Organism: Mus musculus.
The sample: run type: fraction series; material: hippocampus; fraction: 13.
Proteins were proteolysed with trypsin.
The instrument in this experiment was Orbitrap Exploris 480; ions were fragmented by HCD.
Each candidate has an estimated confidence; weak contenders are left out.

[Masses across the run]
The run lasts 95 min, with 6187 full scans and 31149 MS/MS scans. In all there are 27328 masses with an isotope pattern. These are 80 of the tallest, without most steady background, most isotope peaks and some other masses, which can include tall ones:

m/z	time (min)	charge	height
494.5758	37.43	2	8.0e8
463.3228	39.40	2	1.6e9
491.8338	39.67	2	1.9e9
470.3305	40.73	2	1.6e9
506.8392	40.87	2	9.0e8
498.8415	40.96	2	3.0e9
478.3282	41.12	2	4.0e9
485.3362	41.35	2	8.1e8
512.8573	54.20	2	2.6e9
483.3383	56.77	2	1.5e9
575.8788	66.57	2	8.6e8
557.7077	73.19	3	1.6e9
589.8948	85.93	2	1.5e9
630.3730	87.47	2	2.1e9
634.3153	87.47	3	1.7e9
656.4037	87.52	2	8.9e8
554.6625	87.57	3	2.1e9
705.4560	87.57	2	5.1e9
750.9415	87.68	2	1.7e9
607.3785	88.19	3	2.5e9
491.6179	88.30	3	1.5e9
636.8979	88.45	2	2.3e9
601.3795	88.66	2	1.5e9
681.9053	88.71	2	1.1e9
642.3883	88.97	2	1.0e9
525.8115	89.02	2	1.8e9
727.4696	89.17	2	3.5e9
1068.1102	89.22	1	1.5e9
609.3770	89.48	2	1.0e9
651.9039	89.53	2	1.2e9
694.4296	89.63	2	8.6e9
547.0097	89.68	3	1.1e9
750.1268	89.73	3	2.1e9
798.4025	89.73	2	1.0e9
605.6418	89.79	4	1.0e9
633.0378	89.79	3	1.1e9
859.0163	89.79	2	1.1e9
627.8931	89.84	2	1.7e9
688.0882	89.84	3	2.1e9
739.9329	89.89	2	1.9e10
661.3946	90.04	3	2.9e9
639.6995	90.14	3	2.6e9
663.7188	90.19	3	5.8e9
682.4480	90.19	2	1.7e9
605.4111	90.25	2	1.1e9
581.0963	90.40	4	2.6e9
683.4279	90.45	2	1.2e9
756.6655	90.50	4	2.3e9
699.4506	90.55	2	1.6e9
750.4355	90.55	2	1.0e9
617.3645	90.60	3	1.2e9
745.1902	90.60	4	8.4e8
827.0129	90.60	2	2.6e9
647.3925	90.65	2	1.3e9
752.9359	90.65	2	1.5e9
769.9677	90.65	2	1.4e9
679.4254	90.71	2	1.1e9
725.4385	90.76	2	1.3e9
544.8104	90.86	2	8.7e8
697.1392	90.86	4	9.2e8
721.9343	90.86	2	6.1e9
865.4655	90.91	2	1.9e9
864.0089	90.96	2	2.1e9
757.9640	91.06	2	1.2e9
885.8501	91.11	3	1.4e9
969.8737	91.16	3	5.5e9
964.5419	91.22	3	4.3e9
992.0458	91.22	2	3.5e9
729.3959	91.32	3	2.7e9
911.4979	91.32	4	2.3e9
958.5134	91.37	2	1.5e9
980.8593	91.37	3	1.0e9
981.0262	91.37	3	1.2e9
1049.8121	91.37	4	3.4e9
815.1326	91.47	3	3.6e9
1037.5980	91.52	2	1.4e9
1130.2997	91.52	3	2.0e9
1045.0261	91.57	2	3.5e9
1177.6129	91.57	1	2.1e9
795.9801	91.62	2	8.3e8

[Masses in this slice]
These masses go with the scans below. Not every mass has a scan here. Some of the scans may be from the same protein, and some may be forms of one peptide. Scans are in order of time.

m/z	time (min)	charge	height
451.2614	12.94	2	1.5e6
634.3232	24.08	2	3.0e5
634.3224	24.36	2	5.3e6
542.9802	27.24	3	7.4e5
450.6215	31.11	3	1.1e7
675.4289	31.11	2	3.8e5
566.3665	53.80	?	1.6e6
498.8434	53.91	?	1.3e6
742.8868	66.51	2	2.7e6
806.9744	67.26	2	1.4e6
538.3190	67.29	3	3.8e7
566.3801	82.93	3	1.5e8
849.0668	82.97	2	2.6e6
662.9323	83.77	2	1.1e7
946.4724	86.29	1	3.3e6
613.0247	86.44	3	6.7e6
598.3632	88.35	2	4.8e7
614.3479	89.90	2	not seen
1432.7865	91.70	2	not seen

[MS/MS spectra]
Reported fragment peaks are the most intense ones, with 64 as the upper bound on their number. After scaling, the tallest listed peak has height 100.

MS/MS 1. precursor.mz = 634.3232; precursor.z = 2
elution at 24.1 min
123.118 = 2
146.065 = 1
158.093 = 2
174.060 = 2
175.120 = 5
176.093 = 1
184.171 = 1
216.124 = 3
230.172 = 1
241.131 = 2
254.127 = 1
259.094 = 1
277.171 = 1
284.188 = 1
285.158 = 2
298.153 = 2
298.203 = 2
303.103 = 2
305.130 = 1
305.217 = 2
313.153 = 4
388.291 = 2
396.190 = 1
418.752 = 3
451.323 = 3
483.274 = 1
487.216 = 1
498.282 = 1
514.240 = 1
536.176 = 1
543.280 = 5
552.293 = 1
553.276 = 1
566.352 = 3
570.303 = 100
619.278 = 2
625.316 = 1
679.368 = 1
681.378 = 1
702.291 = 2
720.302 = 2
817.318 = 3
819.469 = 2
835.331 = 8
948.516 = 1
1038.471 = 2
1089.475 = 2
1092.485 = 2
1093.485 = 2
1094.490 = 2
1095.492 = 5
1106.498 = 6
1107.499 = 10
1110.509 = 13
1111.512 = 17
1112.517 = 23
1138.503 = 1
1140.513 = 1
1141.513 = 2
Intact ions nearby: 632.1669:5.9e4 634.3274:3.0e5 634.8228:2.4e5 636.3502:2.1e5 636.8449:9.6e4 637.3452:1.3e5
Assignment: [+42.0106]-MEEGGRDK[+304.2071]
Reliability: 0.90
Source protein: 26S proteasome non-ATPase regulatory subunit 2 (Psmd2, Q8VDM4)
Marked peaks:
451.323 y1
566.352 y2
418.752 y5 2+
483.274 y6 2+
174.060 b1
303.103 b2
702.291 b6
817.318 b7
819.469 y5-NH3
948.516 y6-NH3
146.065 a1
625.316 precursor-H2O 2+
305.217 whole tag

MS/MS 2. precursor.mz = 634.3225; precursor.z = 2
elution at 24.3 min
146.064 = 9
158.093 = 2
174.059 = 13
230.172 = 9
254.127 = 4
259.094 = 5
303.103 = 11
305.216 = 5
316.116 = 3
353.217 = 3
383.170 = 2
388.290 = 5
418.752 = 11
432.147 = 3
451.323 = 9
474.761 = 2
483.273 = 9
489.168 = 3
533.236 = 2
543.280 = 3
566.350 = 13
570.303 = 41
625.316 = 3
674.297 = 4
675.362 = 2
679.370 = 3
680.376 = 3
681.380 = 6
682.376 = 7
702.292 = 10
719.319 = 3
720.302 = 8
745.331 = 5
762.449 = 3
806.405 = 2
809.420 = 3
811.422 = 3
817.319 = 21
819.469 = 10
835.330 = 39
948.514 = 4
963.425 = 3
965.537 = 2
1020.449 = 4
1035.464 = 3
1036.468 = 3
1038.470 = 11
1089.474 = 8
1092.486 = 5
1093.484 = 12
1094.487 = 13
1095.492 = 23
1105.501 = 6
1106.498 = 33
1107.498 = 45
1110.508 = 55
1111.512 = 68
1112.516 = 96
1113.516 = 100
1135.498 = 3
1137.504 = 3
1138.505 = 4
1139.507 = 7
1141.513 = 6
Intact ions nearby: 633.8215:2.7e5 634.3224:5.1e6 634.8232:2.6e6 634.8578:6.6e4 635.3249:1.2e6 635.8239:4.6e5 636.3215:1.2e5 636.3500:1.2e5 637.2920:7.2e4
Same precursor as scan 1 and at about the same time. Recurring here: scan 1's b1, b2, b6, b7, y1, y2, y5 2+ and y6 2+.
Assignment: [+42.0106]-MEEGGRDK[+304.2071]
Reliability: 0.99
Source protein: 26S proteasome non-ATPase regulatory subunit 2 (Psmd2, Q8VDM4)
Marked peaks:
451.323 y1
566.350 y2
418.752 y5 2+
965.537 y6
483.273 y6 2+
174.059 b1
303.103 b2
432.147 b3
489.168 b4
702.292 b6
817.319 b7
762.449 y4-NH3
819.469 y5-NH3
948.514 y6-NH3
474.761 y6-NH3 2+
146.064 a1
674.297 a6
625.316 precursor-H2O 2+
305.216 whole tag

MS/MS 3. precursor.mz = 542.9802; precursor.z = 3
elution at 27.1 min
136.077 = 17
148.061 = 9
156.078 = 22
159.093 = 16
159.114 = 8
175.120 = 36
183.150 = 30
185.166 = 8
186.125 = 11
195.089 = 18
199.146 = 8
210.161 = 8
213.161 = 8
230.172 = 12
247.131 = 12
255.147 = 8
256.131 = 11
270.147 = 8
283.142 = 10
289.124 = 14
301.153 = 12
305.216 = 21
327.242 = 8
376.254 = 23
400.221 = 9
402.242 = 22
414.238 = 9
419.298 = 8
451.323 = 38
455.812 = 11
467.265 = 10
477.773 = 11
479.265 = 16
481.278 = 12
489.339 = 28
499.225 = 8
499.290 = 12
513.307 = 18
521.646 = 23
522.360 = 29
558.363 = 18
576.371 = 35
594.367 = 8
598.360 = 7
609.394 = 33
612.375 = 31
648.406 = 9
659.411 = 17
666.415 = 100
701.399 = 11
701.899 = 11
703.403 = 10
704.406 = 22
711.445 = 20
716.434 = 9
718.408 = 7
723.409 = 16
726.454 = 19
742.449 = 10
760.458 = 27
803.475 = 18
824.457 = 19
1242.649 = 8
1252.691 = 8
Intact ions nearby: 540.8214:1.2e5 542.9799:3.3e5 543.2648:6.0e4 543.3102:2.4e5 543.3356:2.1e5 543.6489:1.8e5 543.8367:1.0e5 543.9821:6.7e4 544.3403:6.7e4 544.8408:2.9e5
Assignment: [+304.2071]-ALSM[+15.9949]THGSAK[+304.2071]
Reliability: 0.99
Source protein: Sodium-dependent phosphate transporter 2 (Slc20a2, Q80UP8)
Marked peaks:
451.323 y1
522.360 y2
609.394 y3
666.415 y4
803.475 y5
402.242 y5 2+
376.254 b1
489.339 b2
576.371 b3
723.409 b4
824.457 b5
648.406 y4-H2O
558.363 b3-H2O
659.411 b4-CH4SO
760.458 b5-CH4SO
521.646 precursor-CH4SO 3+
305.216 whole tag

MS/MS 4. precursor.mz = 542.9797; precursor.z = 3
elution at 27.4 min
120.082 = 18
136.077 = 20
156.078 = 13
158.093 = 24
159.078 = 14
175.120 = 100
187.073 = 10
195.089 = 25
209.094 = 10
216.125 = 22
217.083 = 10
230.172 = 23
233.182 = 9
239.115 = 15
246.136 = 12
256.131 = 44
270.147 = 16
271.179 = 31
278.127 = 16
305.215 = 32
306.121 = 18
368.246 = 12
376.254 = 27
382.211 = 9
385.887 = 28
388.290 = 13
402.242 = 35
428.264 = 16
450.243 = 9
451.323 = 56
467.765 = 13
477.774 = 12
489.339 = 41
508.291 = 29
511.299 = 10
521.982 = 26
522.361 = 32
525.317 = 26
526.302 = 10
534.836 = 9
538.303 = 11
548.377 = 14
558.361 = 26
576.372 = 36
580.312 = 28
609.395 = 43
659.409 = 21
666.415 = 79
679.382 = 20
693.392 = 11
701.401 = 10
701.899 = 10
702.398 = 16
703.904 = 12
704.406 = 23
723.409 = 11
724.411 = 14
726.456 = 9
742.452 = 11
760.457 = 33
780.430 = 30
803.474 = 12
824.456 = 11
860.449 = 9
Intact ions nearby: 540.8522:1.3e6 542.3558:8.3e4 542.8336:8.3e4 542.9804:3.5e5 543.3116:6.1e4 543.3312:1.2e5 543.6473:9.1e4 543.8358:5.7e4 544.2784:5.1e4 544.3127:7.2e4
Same precursor as scan 3 and at about the same time. Shared peaks include that scan's b4, b5, y1, y2, y3, y4, y5 and y5 2+.
Assignment: [+304.2071]-ALSM[+15.9949]THGSAK[+304.2071]
Reliability: 0.99
Source protein: Sodium-dependent phosphate transporter 2 (Slc20a2, Q80UP8)
Marked peaks:
451.323 y1
522.361 y2
609.395 y3
666.415 y4
803.474 y5
402.242 y5 2+
376.254 b1
489.339 b2
576.372 b3
723.409 b4
824.456 b5
558.361 b3-H2O
659.409 b4-CH4SO
760.457 b5-CH4SO
548.377 a3
305.215 whole tag

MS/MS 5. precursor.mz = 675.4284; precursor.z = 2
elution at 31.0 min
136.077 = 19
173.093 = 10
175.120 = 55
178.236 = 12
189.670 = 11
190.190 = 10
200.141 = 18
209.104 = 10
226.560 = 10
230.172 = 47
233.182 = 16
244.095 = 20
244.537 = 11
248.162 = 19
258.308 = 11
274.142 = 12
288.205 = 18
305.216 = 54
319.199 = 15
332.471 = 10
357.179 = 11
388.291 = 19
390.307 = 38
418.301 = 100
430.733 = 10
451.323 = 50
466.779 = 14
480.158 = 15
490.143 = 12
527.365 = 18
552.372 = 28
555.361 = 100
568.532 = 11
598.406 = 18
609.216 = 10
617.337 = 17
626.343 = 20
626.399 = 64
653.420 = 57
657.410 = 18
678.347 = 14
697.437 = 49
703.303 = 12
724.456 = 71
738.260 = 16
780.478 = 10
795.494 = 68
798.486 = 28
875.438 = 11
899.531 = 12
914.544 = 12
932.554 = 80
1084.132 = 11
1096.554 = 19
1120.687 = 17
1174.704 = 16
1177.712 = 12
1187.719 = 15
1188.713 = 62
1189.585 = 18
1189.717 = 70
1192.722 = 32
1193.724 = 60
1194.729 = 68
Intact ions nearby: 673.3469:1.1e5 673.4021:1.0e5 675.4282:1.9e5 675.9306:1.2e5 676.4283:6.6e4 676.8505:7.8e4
Assignment: [+304.2071]-LHAATTK[+304.2071]
Reliability: 0.98
Source protein: V-type proton ATPase subunit C 1 (Atp6v1c1, Q9Z1G3)
Marked peaks:
451.323 y1
552.372 y2
653.420 y3
724.456 y4
795.494 y5
932.554 y6
466.779 y6 2+
418.301 b1
555.361 b2
626.399 b3
697.437 b4
798.486 b5
899.531 b6
914.544 y6-H2O
780.478 b5-H2O
390.307 a1
527.365 a2
598.406 a3
173.093 internal AT
209.104 internal HA
274.142 internal ATT
305.216 whole tag

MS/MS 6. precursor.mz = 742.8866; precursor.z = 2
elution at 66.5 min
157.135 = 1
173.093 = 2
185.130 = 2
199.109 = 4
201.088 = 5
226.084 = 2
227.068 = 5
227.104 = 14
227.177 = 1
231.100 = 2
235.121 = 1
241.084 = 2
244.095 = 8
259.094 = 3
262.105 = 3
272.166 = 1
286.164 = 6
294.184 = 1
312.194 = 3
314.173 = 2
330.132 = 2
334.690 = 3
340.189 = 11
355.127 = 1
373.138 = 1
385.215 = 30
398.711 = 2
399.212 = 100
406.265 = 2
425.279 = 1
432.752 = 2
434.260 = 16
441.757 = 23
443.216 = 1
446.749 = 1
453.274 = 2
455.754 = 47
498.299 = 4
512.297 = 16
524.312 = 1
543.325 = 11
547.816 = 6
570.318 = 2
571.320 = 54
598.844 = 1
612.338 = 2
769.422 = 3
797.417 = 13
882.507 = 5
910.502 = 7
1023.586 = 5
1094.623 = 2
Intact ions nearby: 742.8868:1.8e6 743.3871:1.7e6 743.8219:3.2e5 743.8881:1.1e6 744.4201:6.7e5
Assignment: [+304.2071]-EHPEILAEEN
Reliability: 0.99
Source protein: Probable tRNA(His) guanylyltransferase (Thg1l, Q9CY52)
Marked peaks:
262.105 y2
434.260 b1
571.320 b2
797.417 b4
910.502 b5
455.754 b5 2+
1023.586 b6
512.297 b6 2+
1094.623 b7
547.816 b7 2+
612.338 b8 2+
244.095 y2-H2O
373.138 y3-H2O
446.749 b5-H2O 2+
406.265 a1
543.325 a2
769.422 a4
882.507 a5
157.135 internal LA-CO
173.093 internal AE-CO
185.130 internal LA
199.109 internal PE-CO
201.088 internal AE
227.104 internal PE
227.177 internal IL
231.100 internal EE-CO
235.121 internal HP
241.084 internal EE-H2O
259.094 internal EE
314.173 internal LAE
330.132 internal AEE
340.189 internal PEI
443.216 internal LAEE
453.274 internal PEIL
524.312 internal PEILA

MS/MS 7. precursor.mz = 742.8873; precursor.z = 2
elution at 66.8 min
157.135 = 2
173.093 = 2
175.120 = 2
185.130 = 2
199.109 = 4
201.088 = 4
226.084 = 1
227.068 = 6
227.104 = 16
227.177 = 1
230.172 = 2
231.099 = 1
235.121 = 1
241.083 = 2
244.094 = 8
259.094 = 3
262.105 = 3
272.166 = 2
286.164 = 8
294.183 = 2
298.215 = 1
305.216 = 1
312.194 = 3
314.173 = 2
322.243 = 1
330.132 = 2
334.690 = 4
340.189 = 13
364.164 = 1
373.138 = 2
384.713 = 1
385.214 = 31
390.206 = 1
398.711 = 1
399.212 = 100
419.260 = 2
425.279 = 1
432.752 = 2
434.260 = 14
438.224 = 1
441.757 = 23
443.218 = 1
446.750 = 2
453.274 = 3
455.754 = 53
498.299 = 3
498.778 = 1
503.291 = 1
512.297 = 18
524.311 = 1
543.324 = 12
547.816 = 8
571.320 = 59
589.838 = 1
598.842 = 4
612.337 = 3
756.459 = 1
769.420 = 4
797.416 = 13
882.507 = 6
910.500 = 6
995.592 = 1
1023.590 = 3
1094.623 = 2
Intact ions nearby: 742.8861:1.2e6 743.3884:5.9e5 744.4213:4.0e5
Same precursor as scan 6 and at about the same time. The peaks in common include scan 6's b5, b5 2+, b6, b6 2+, b7, b7 2+, b8 2+ and y2.
Assignment: [+304.2071]-EHPEILAEEN
Reliability: 0.99
Source protein: Probable tRNA(His) guanylyltransferase (Thg1l, Q9CY52)
Marked peaks:
262.105 y2
434.260 b1
571.320 b2
797.416 b4
910.500 b5
455.754 b5 2+
1023.590 b6
512.297 b6 2+
1094.623 b7
547.816 b7 2+
612.337 b8 2+
244.094 y2-H2O
373.138 y3-H2O
446.750 b5-H2O 2+
503.291 b6-H2O 2+
543.324 a2
769.420 a4
882.507 a5
995.592 a6
157.135 internal LA-CO
173.093 internal AE-CO
185.130 internal LA
199.109 internal PE-CO
201.088 internal AE
227.104 internal PE
227.177 internal IL
231.099 internal EE-CO
235.121 internal HP
241.083 internal EE-H2O
259.094 internal EE
298.215 internal ILA
314.173 internal LAE
330.132 internal AEE
340.189 internal PEI
364.164 internal HPE
443.218 internal LAEE
453.274 internal PEIL
524.311 internal PEILA
305.216 whole tag

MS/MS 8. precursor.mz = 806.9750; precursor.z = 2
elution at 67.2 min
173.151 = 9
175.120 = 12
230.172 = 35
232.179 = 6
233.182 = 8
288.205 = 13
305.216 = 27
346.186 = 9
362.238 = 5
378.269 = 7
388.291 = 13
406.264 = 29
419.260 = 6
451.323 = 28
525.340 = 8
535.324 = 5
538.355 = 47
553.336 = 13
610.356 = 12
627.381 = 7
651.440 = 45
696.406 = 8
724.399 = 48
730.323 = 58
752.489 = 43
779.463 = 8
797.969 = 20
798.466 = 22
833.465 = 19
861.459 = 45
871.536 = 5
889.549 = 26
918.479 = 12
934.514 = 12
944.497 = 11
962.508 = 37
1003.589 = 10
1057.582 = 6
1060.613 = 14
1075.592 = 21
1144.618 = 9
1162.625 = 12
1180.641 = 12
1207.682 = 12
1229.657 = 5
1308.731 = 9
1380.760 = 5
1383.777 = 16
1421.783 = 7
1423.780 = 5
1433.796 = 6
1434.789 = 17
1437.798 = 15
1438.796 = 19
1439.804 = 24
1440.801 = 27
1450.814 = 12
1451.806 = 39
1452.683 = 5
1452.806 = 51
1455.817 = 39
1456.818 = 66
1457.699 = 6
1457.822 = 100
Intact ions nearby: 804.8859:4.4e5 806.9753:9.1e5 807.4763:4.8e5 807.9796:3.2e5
Assignment: [+304.2071]-TFGNHTLSK[+304.2071]
Reliability: 0.99
Source protein: Oxidation resistance protein 1 (Oxr1, Q4KMM3)
Marked peaks:
451.323 y1
538.355 y2
651.440 y3
752.489 y4
889.549 y5
1003.589 y6
1060.613 y7
1207.682 y8
406.264 b1
553.336 b2
610.356 b3
724.399 b4
861.459 b5
962.508 b6
1075.592 b7
1162.625 b8
871.536 y5-H2O
535.324 b2-H2O
944.497 b6-H2O
1057.582 b7-H2O
1144.618 b8-H2O
378.269 a1
525.340 a2
696.406 a4
833.465 a5
934.514 a6
797.969 precursor-H2O 2+
798.466 precursor-NH3 2+
305.216 whole tag

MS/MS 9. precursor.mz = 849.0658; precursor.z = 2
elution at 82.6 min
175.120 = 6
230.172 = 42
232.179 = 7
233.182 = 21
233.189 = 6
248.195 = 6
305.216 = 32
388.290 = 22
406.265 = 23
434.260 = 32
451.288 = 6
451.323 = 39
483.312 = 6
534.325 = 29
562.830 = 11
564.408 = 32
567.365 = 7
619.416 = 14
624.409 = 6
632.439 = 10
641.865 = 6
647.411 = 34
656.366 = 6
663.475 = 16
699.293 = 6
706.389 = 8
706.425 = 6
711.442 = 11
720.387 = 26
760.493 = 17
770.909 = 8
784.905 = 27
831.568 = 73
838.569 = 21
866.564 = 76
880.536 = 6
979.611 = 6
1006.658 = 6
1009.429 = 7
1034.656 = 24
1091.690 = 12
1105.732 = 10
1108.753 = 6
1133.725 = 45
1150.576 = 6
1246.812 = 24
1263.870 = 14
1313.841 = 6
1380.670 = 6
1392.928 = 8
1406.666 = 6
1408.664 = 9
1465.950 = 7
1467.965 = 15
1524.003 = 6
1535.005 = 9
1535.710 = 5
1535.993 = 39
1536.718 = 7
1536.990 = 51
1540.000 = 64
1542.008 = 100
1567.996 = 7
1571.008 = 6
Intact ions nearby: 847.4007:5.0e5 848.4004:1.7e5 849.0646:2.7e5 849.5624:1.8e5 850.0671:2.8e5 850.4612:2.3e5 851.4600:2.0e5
Assignment: [+304.2071]-EK[+304.2071]PAVLK[+304.2071]
Reliability: 0.85
Source protein: Oxidation resistance protein 1 (Oxr1, Q4KMM3)
Marked peaks:
451.323 y1
564.408 y2
663.475 y3
831.568 y5
1263.870 y6
632.439 y6 2+
434.260 b1
866.564 b2
1034.656 b4
1133.725 b5
567.365 b5 2+
1246.812 b6
406.265 a1
838.569 a2
1006.658 a4
1105.732 a5
305.216 whole tag

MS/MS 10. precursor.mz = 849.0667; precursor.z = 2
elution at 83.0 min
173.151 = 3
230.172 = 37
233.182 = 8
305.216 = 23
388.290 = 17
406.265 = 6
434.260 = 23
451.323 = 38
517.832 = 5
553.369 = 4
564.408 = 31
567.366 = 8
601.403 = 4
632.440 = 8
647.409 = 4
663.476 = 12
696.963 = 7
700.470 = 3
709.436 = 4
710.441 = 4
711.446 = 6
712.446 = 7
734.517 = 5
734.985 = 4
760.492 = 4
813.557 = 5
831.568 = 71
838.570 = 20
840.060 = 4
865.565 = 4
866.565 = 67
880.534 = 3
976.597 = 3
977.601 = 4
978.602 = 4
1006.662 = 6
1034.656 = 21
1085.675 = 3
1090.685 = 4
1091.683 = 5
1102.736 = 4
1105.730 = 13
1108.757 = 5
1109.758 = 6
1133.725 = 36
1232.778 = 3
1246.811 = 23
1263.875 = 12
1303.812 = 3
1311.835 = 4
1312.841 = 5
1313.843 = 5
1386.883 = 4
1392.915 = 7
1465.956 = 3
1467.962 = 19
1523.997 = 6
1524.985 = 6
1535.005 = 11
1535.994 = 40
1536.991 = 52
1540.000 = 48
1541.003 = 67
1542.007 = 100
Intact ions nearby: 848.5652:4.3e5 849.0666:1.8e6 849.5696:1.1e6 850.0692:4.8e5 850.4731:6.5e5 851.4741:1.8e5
The same precursor as scan 9 and at about the same time. The peaks in common include scan 9's b5 2+, b6, y1, y2, y3, y5, y6 and y6 2+.
Assignment: [+304.2071]-EK[+304.2071]PAVLK[+304.2071]
Reliability: 0.99
Source protein: Oxidation resistance protein 1 (Oxr1, Q4KMM3)
Marked peaks:
451.323 y1
564.408 y2
663.476 y3
734.517 y4
831.568 y5
1263.875 y6
632.440 y6 2+
434.260 b1
866.565 b2
1034.656 b4
517.832 b4 2+
1133.725 b5
567.366 b5 2+
1246.811 b6
406.265 a1
838.570 a2
1006.662 a4
1105.730 a5
840.060 precursor-H2O 2+
601.403 internal K[+304.2071]PA
700.470 internal K[+304.2071]PAV
305.216 whole tag

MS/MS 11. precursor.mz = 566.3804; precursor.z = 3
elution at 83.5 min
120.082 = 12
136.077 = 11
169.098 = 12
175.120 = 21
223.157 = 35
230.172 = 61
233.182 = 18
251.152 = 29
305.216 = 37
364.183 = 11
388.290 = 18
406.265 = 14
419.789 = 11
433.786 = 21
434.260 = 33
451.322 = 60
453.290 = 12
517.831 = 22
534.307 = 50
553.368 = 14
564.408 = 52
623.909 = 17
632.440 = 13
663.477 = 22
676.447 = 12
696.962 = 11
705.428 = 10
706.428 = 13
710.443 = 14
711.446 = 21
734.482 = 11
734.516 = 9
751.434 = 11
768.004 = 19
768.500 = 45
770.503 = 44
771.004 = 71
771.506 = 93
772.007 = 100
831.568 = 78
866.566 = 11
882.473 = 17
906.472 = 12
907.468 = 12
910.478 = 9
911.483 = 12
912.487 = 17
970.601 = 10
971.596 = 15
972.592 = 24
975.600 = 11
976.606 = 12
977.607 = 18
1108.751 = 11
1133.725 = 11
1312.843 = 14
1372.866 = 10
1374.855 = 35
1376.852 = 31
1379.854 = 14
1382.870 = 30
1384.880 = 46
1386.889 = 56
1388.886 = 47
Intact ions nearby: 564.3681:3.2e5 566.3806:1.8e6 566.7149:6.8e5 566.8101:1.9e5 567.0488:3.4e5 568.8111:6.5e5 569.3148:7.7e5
Same neutral mass as scan 10, at another charge and at about the same time. The peaks in common include scan 10's b4 2+, b5, y1, y2, y3, y4, y5 and y6 2+.
Assignment: [+304.2071]-EK[+304.2071]PAVLK[+304.2071]
Reliability: 0.99
Source protein: Oxidation resistance protein 1 (Oxr1, Q4KMM3)
Marked peaks:
451.322 y1
564.408 y2
663.477 y3
734.516 y4
831.568 y5
632.440 y6 2+
434.260 b1
866.566 b2
433.786 b2 2+
517.831 b4 2+
1133.725 b5
623.909 b6 2+
406.265 a1
305.216 whole tag

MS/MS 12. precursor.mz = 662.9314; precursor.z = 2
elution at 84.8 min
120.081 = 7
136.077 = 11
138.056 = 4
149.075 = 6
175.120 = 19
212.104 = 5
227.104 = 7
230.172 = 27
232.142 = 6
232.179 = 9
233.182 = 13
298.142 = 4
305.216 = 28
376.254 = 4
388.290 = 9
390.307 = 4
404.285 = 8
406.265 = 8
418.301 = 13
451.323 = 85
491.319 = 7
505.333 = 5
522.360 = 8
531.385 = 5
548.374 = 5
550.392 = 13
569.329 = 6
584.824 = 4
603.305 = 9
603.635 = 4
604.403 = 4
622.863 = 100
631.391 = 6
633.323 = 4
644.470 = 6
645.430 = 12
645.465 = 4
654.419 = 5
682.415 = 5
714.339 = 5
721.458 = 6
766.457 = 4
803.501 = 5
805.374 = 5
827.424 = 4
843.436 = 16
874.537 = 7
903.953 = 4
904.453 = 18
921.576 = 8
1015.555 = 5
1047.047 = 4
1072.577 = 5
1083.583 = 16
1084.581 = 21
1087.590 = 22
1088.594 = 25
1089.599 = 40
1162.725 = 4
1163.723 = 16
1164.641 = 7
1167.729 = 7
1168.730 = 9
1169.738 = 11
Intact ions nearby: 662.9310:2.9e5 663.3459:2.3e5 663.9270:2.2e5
Assignment: [+304.2071]-VSLAQAK[+304.2071]
Reliability: 0.90
Source protein: WASH complex subunit 1 (Washc1, Q8VDD8)
Marked peaks:
451.323 y1
522.360 y2
721.458 y4
921.576 y6
404.285 b1
491.319 b2
604.403 b3
803.501 b5
874.537 b6
505.333 y2-NH3
654.419 precursor-NH3 2+
305.216 whole tag

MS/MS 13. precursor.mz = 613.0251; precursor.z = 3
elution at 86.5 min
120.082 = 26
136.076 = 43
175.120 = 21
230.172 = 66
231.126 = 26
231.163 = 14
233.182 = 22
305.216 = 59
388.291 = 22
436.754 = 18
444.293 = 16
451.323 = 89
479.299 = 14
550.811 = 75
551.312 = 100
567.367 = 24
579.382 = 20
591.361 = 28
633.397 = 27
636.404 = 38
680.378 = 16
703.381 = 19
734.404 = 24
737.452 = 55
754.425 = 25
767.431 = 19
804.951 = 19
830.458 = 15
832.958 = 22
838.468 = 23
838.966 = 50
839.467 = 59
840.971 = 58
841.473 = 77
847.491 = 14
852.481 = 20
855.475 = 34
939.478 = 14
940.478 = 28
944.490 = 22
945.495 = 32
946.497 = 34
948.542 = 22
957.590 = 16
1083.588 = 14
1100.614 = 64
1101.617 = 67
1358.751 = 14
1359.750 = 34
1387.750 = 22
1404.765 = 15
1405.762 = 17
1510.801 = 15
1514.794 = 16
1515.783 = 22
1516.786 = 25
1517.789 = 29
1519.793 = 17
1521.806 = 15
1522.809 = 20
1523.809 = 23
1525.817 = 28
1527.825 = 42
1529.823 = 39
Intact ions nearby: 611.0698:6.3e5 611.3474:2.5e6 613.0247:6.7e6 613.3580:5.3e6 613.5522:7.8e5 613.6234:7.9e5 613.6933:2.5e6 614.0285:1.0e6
Assignment: [+304.2071]-RFYTIDTGQK[+304.2071]
Reliability: 0.99
Source protein: Oxidation resistance protein 1 (Oxr1, Q4KMM3)
Marked peaks:
451.323 y1
579.382 y2
636.404 y3
737.452 y4
852.481 y5
231.163 b1 2+
436.754 b4 2+
1100.614 b6
550.811 b6 2+
948.542 y6-NH3
591.361 b2-NH3
754.425 b3-NH3
855.475 b4-NH3
1083.588 b6-NH3
120.082 immonium F
136.076 immonium Y
305.216 whole tag
551.312 b6 2+ isotope
1101.617 b6 isotope

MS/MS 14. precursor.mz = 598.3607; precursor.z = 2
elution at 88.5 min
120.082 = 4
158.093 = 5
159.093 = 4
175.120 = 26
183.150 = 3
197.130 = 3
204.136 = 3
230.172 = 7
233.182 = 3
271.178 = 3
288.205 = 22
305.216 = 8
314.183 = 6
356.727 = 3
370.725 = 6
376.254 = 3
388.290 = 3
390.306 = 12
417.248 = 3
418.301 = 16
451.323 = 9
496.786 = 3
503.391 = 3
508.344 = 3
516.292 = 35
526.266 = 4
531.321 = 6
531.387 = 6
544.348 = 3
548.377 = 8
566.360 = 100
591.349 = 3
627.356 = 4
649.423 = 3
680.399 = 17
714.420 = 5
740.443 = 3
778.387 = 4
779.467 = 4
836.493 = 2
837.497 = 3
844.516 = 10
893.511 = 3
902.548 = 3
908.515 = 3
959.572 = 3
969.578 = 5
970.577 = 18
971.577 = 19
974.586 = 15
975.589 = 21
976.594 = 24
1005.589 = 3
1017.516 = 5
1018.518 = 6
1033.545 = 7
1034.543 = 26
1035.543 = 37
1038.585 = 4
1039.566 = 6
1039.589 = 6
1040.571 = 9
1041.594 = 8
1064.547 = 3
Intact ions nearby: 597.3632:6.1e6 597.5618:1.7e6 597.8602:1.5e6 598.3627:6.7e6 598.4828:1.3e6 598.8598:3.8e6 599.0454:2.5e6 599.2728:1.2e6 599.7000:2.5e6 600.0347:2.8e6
Assignment: [+304.2071]-ILM[+15.9949]TELR
Reliability: 0.98
Source protein: DmX-like protein 2 (Dmxl2, Q8BPN8)
Marked peaks:
175.120 y1
288.205 y2
417.248 y3
418.301 b1
531.387 b2
779.467 b4
908.515 b5
158.093 y1-NH3
271.178 y2-NH3
714.420 y6-CH4SO
844.516 b5-CH4SO
390.306 a1
503.391 a2
566.360 precursor-CH4SO 2+
305.216 whole tag

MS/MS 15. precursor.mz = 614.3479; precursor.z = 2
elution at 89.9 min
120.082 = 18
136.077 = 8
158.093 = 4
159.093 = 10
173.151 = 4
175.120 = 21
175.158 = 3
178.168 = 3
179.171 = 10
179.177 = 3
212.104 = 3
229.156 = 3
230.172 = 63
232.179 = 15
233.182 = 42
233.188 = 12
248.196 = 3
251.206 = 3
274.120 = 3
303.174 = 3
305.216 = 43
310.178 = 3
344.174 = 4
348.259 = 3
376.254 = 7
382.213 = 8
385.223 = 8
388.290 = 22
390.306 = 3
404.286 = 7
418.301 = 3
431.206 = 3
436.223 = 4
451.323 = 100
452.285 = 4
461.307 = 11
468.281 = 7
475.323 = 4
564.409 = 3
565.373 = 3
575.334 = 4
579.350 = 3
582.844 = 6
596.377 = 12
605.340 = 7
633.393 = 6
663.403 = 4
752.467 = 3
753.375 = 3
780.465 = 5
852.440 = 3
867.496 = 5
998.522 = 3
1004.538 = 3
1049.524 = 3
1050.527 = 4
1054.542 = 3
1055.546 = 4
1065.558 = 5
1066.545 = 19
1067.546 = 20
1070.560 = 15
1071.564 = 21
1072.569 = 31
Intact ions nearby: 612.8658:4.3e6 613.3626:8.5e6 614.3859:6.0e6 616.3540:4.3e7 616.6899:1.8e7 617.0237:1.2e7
Assignment: [+304.2071]-AVTGFSWR
Reliability: 0.99
Source protein: DmX-like protein 2 (Dmxl2, Q8BPN8)
Marked peaks:
175.120 y1
753.375 y6
852.440 y7
376.254 b1
475.323 b2
633.393 b4
780.465 b5
867.496 b6
158.093 y1-NH3
344.174 y2-NH3
431.206 y3-NH3
348.259 a1
752.467 a5
605.340 precursor-H2O 2+
120.082 immonium F
159.093 immonium W
305.216 whole tag

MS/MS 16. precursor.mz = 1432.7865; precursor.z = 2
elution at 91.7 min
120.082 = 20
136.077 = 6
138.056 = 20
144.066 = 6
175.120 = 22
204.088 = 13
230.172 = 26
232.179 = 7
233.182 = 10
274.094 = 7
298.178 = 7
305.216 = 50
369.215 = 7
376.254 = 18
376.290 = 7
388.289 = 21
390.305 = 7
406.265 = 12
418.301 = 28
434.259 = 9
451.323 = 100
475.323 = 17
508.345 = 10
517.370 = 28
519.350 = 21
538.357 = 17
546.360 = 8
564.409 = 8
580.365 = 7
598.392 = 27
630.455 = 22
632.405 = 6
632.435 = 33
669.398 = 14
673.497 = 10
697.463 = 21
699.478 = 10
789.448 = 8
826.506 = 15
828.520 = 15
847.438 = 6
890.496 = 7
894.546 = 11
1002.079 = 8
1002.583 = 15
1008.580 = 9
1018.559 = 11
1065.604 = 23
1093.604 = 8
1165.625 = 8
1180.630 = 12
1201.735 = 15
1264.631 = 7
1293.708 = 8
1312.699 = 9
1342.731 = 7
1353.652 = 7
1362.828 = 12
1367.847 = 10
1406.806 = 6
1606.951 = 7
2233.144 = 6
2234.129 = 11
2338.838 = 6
Assignment: [+304.2071]-AVANETGAFFFLINGPEIMSK[+304.2071]
Reliability: 0.99
Source protein: Transitional endoplasmic reticulum ATPase (Vcp, Q01853)
Marked peaks:
451.323 y1
538.357 y2
669.398 y3
1008.580 y6
1065.604 y7
376.254 b1
475.323 b2
546.360 b3
789.448 b5
890.496 b6
1018.559 b8
1165.625 b9
1312.699 b10
120.082 immonium F
305.216 whole tag

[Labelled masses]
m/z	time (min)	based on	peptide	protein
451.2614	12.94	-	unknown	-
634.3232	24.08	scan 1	[+42.0106]-MEEGGRDK[+304.2071]	Psmd2
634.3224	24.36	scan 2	[+42.0106]-MEEGGRDK[+304.2071]	Psmd2
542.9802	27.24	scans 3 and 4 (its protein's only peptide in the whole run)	[+304.2071]-ALSM[+15.9949]THGSAK[+304.2071]	Slc20a2 (rests on one peptide)
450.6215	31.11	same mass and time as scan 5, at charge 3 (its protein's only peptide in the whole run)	[+304.2071]-LHAATTK[+304.2071]	Atp6v1c1 (rests on one peptide)
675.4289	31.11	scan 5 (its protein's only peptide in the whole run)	[+304.2071]-LHAATTK[+304.2071]	Atp6v1c1 (rests on one peptide)
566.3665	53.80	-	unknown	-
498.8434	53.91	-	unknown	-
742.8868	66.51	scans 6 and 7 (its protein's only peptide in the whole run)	[+304.2071]-EHPEILAEEN	Thg1l (rests on one peptide)
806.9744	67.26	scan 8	[+304.2071]-TFGNHTLSK[+304.2071]	Oxr1
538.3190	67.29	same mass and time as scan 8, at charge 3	[+304.2071]-TFGNHTLSK[+304.2071]	Oxr1
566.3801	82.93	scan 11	[+304.2071]-EK[+304.2071]PAVLK[+304.2071]	Oxr1
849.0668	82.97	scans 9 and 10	[+304.2071]-EK[+304.2071]PAVLK[+304.2071]	Oxr1
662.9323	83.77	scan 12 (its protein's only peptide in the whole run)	[+304.2071]-VSLAQAK[+304.2071]	Washc1 (rests on one peptide)
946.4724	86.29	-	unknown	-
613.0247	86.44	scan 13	[+304.2071]-RFYTIDTGQK[+304.2071]	Oxr1
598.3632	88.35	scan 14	[+304.2071]-ILM[+15.9949]TELR	Dmxl2
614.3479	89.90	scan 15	[+304.2071]-AVTGFSWR	Dmxl2
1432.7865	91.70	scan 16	[+304.2071]-AVANETGAFFFLINGPEIMSK[+304.2071]	Vcp

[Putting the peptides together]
- Scans 8, 9, 10, 11 and 13: 3 peptides of Oxidation resistance protein 1 (Oxr1, Q4KMM3). These scans cover residues 69-78, 471-477 and 843-851 of its 866 residues.
- Scans 14 and 15: 2 peptides of DmX-like protein 2 (Dmxl2, Q8BPN8). These scans cover residues 234-241 and 2045-2051 of its 3032 residues.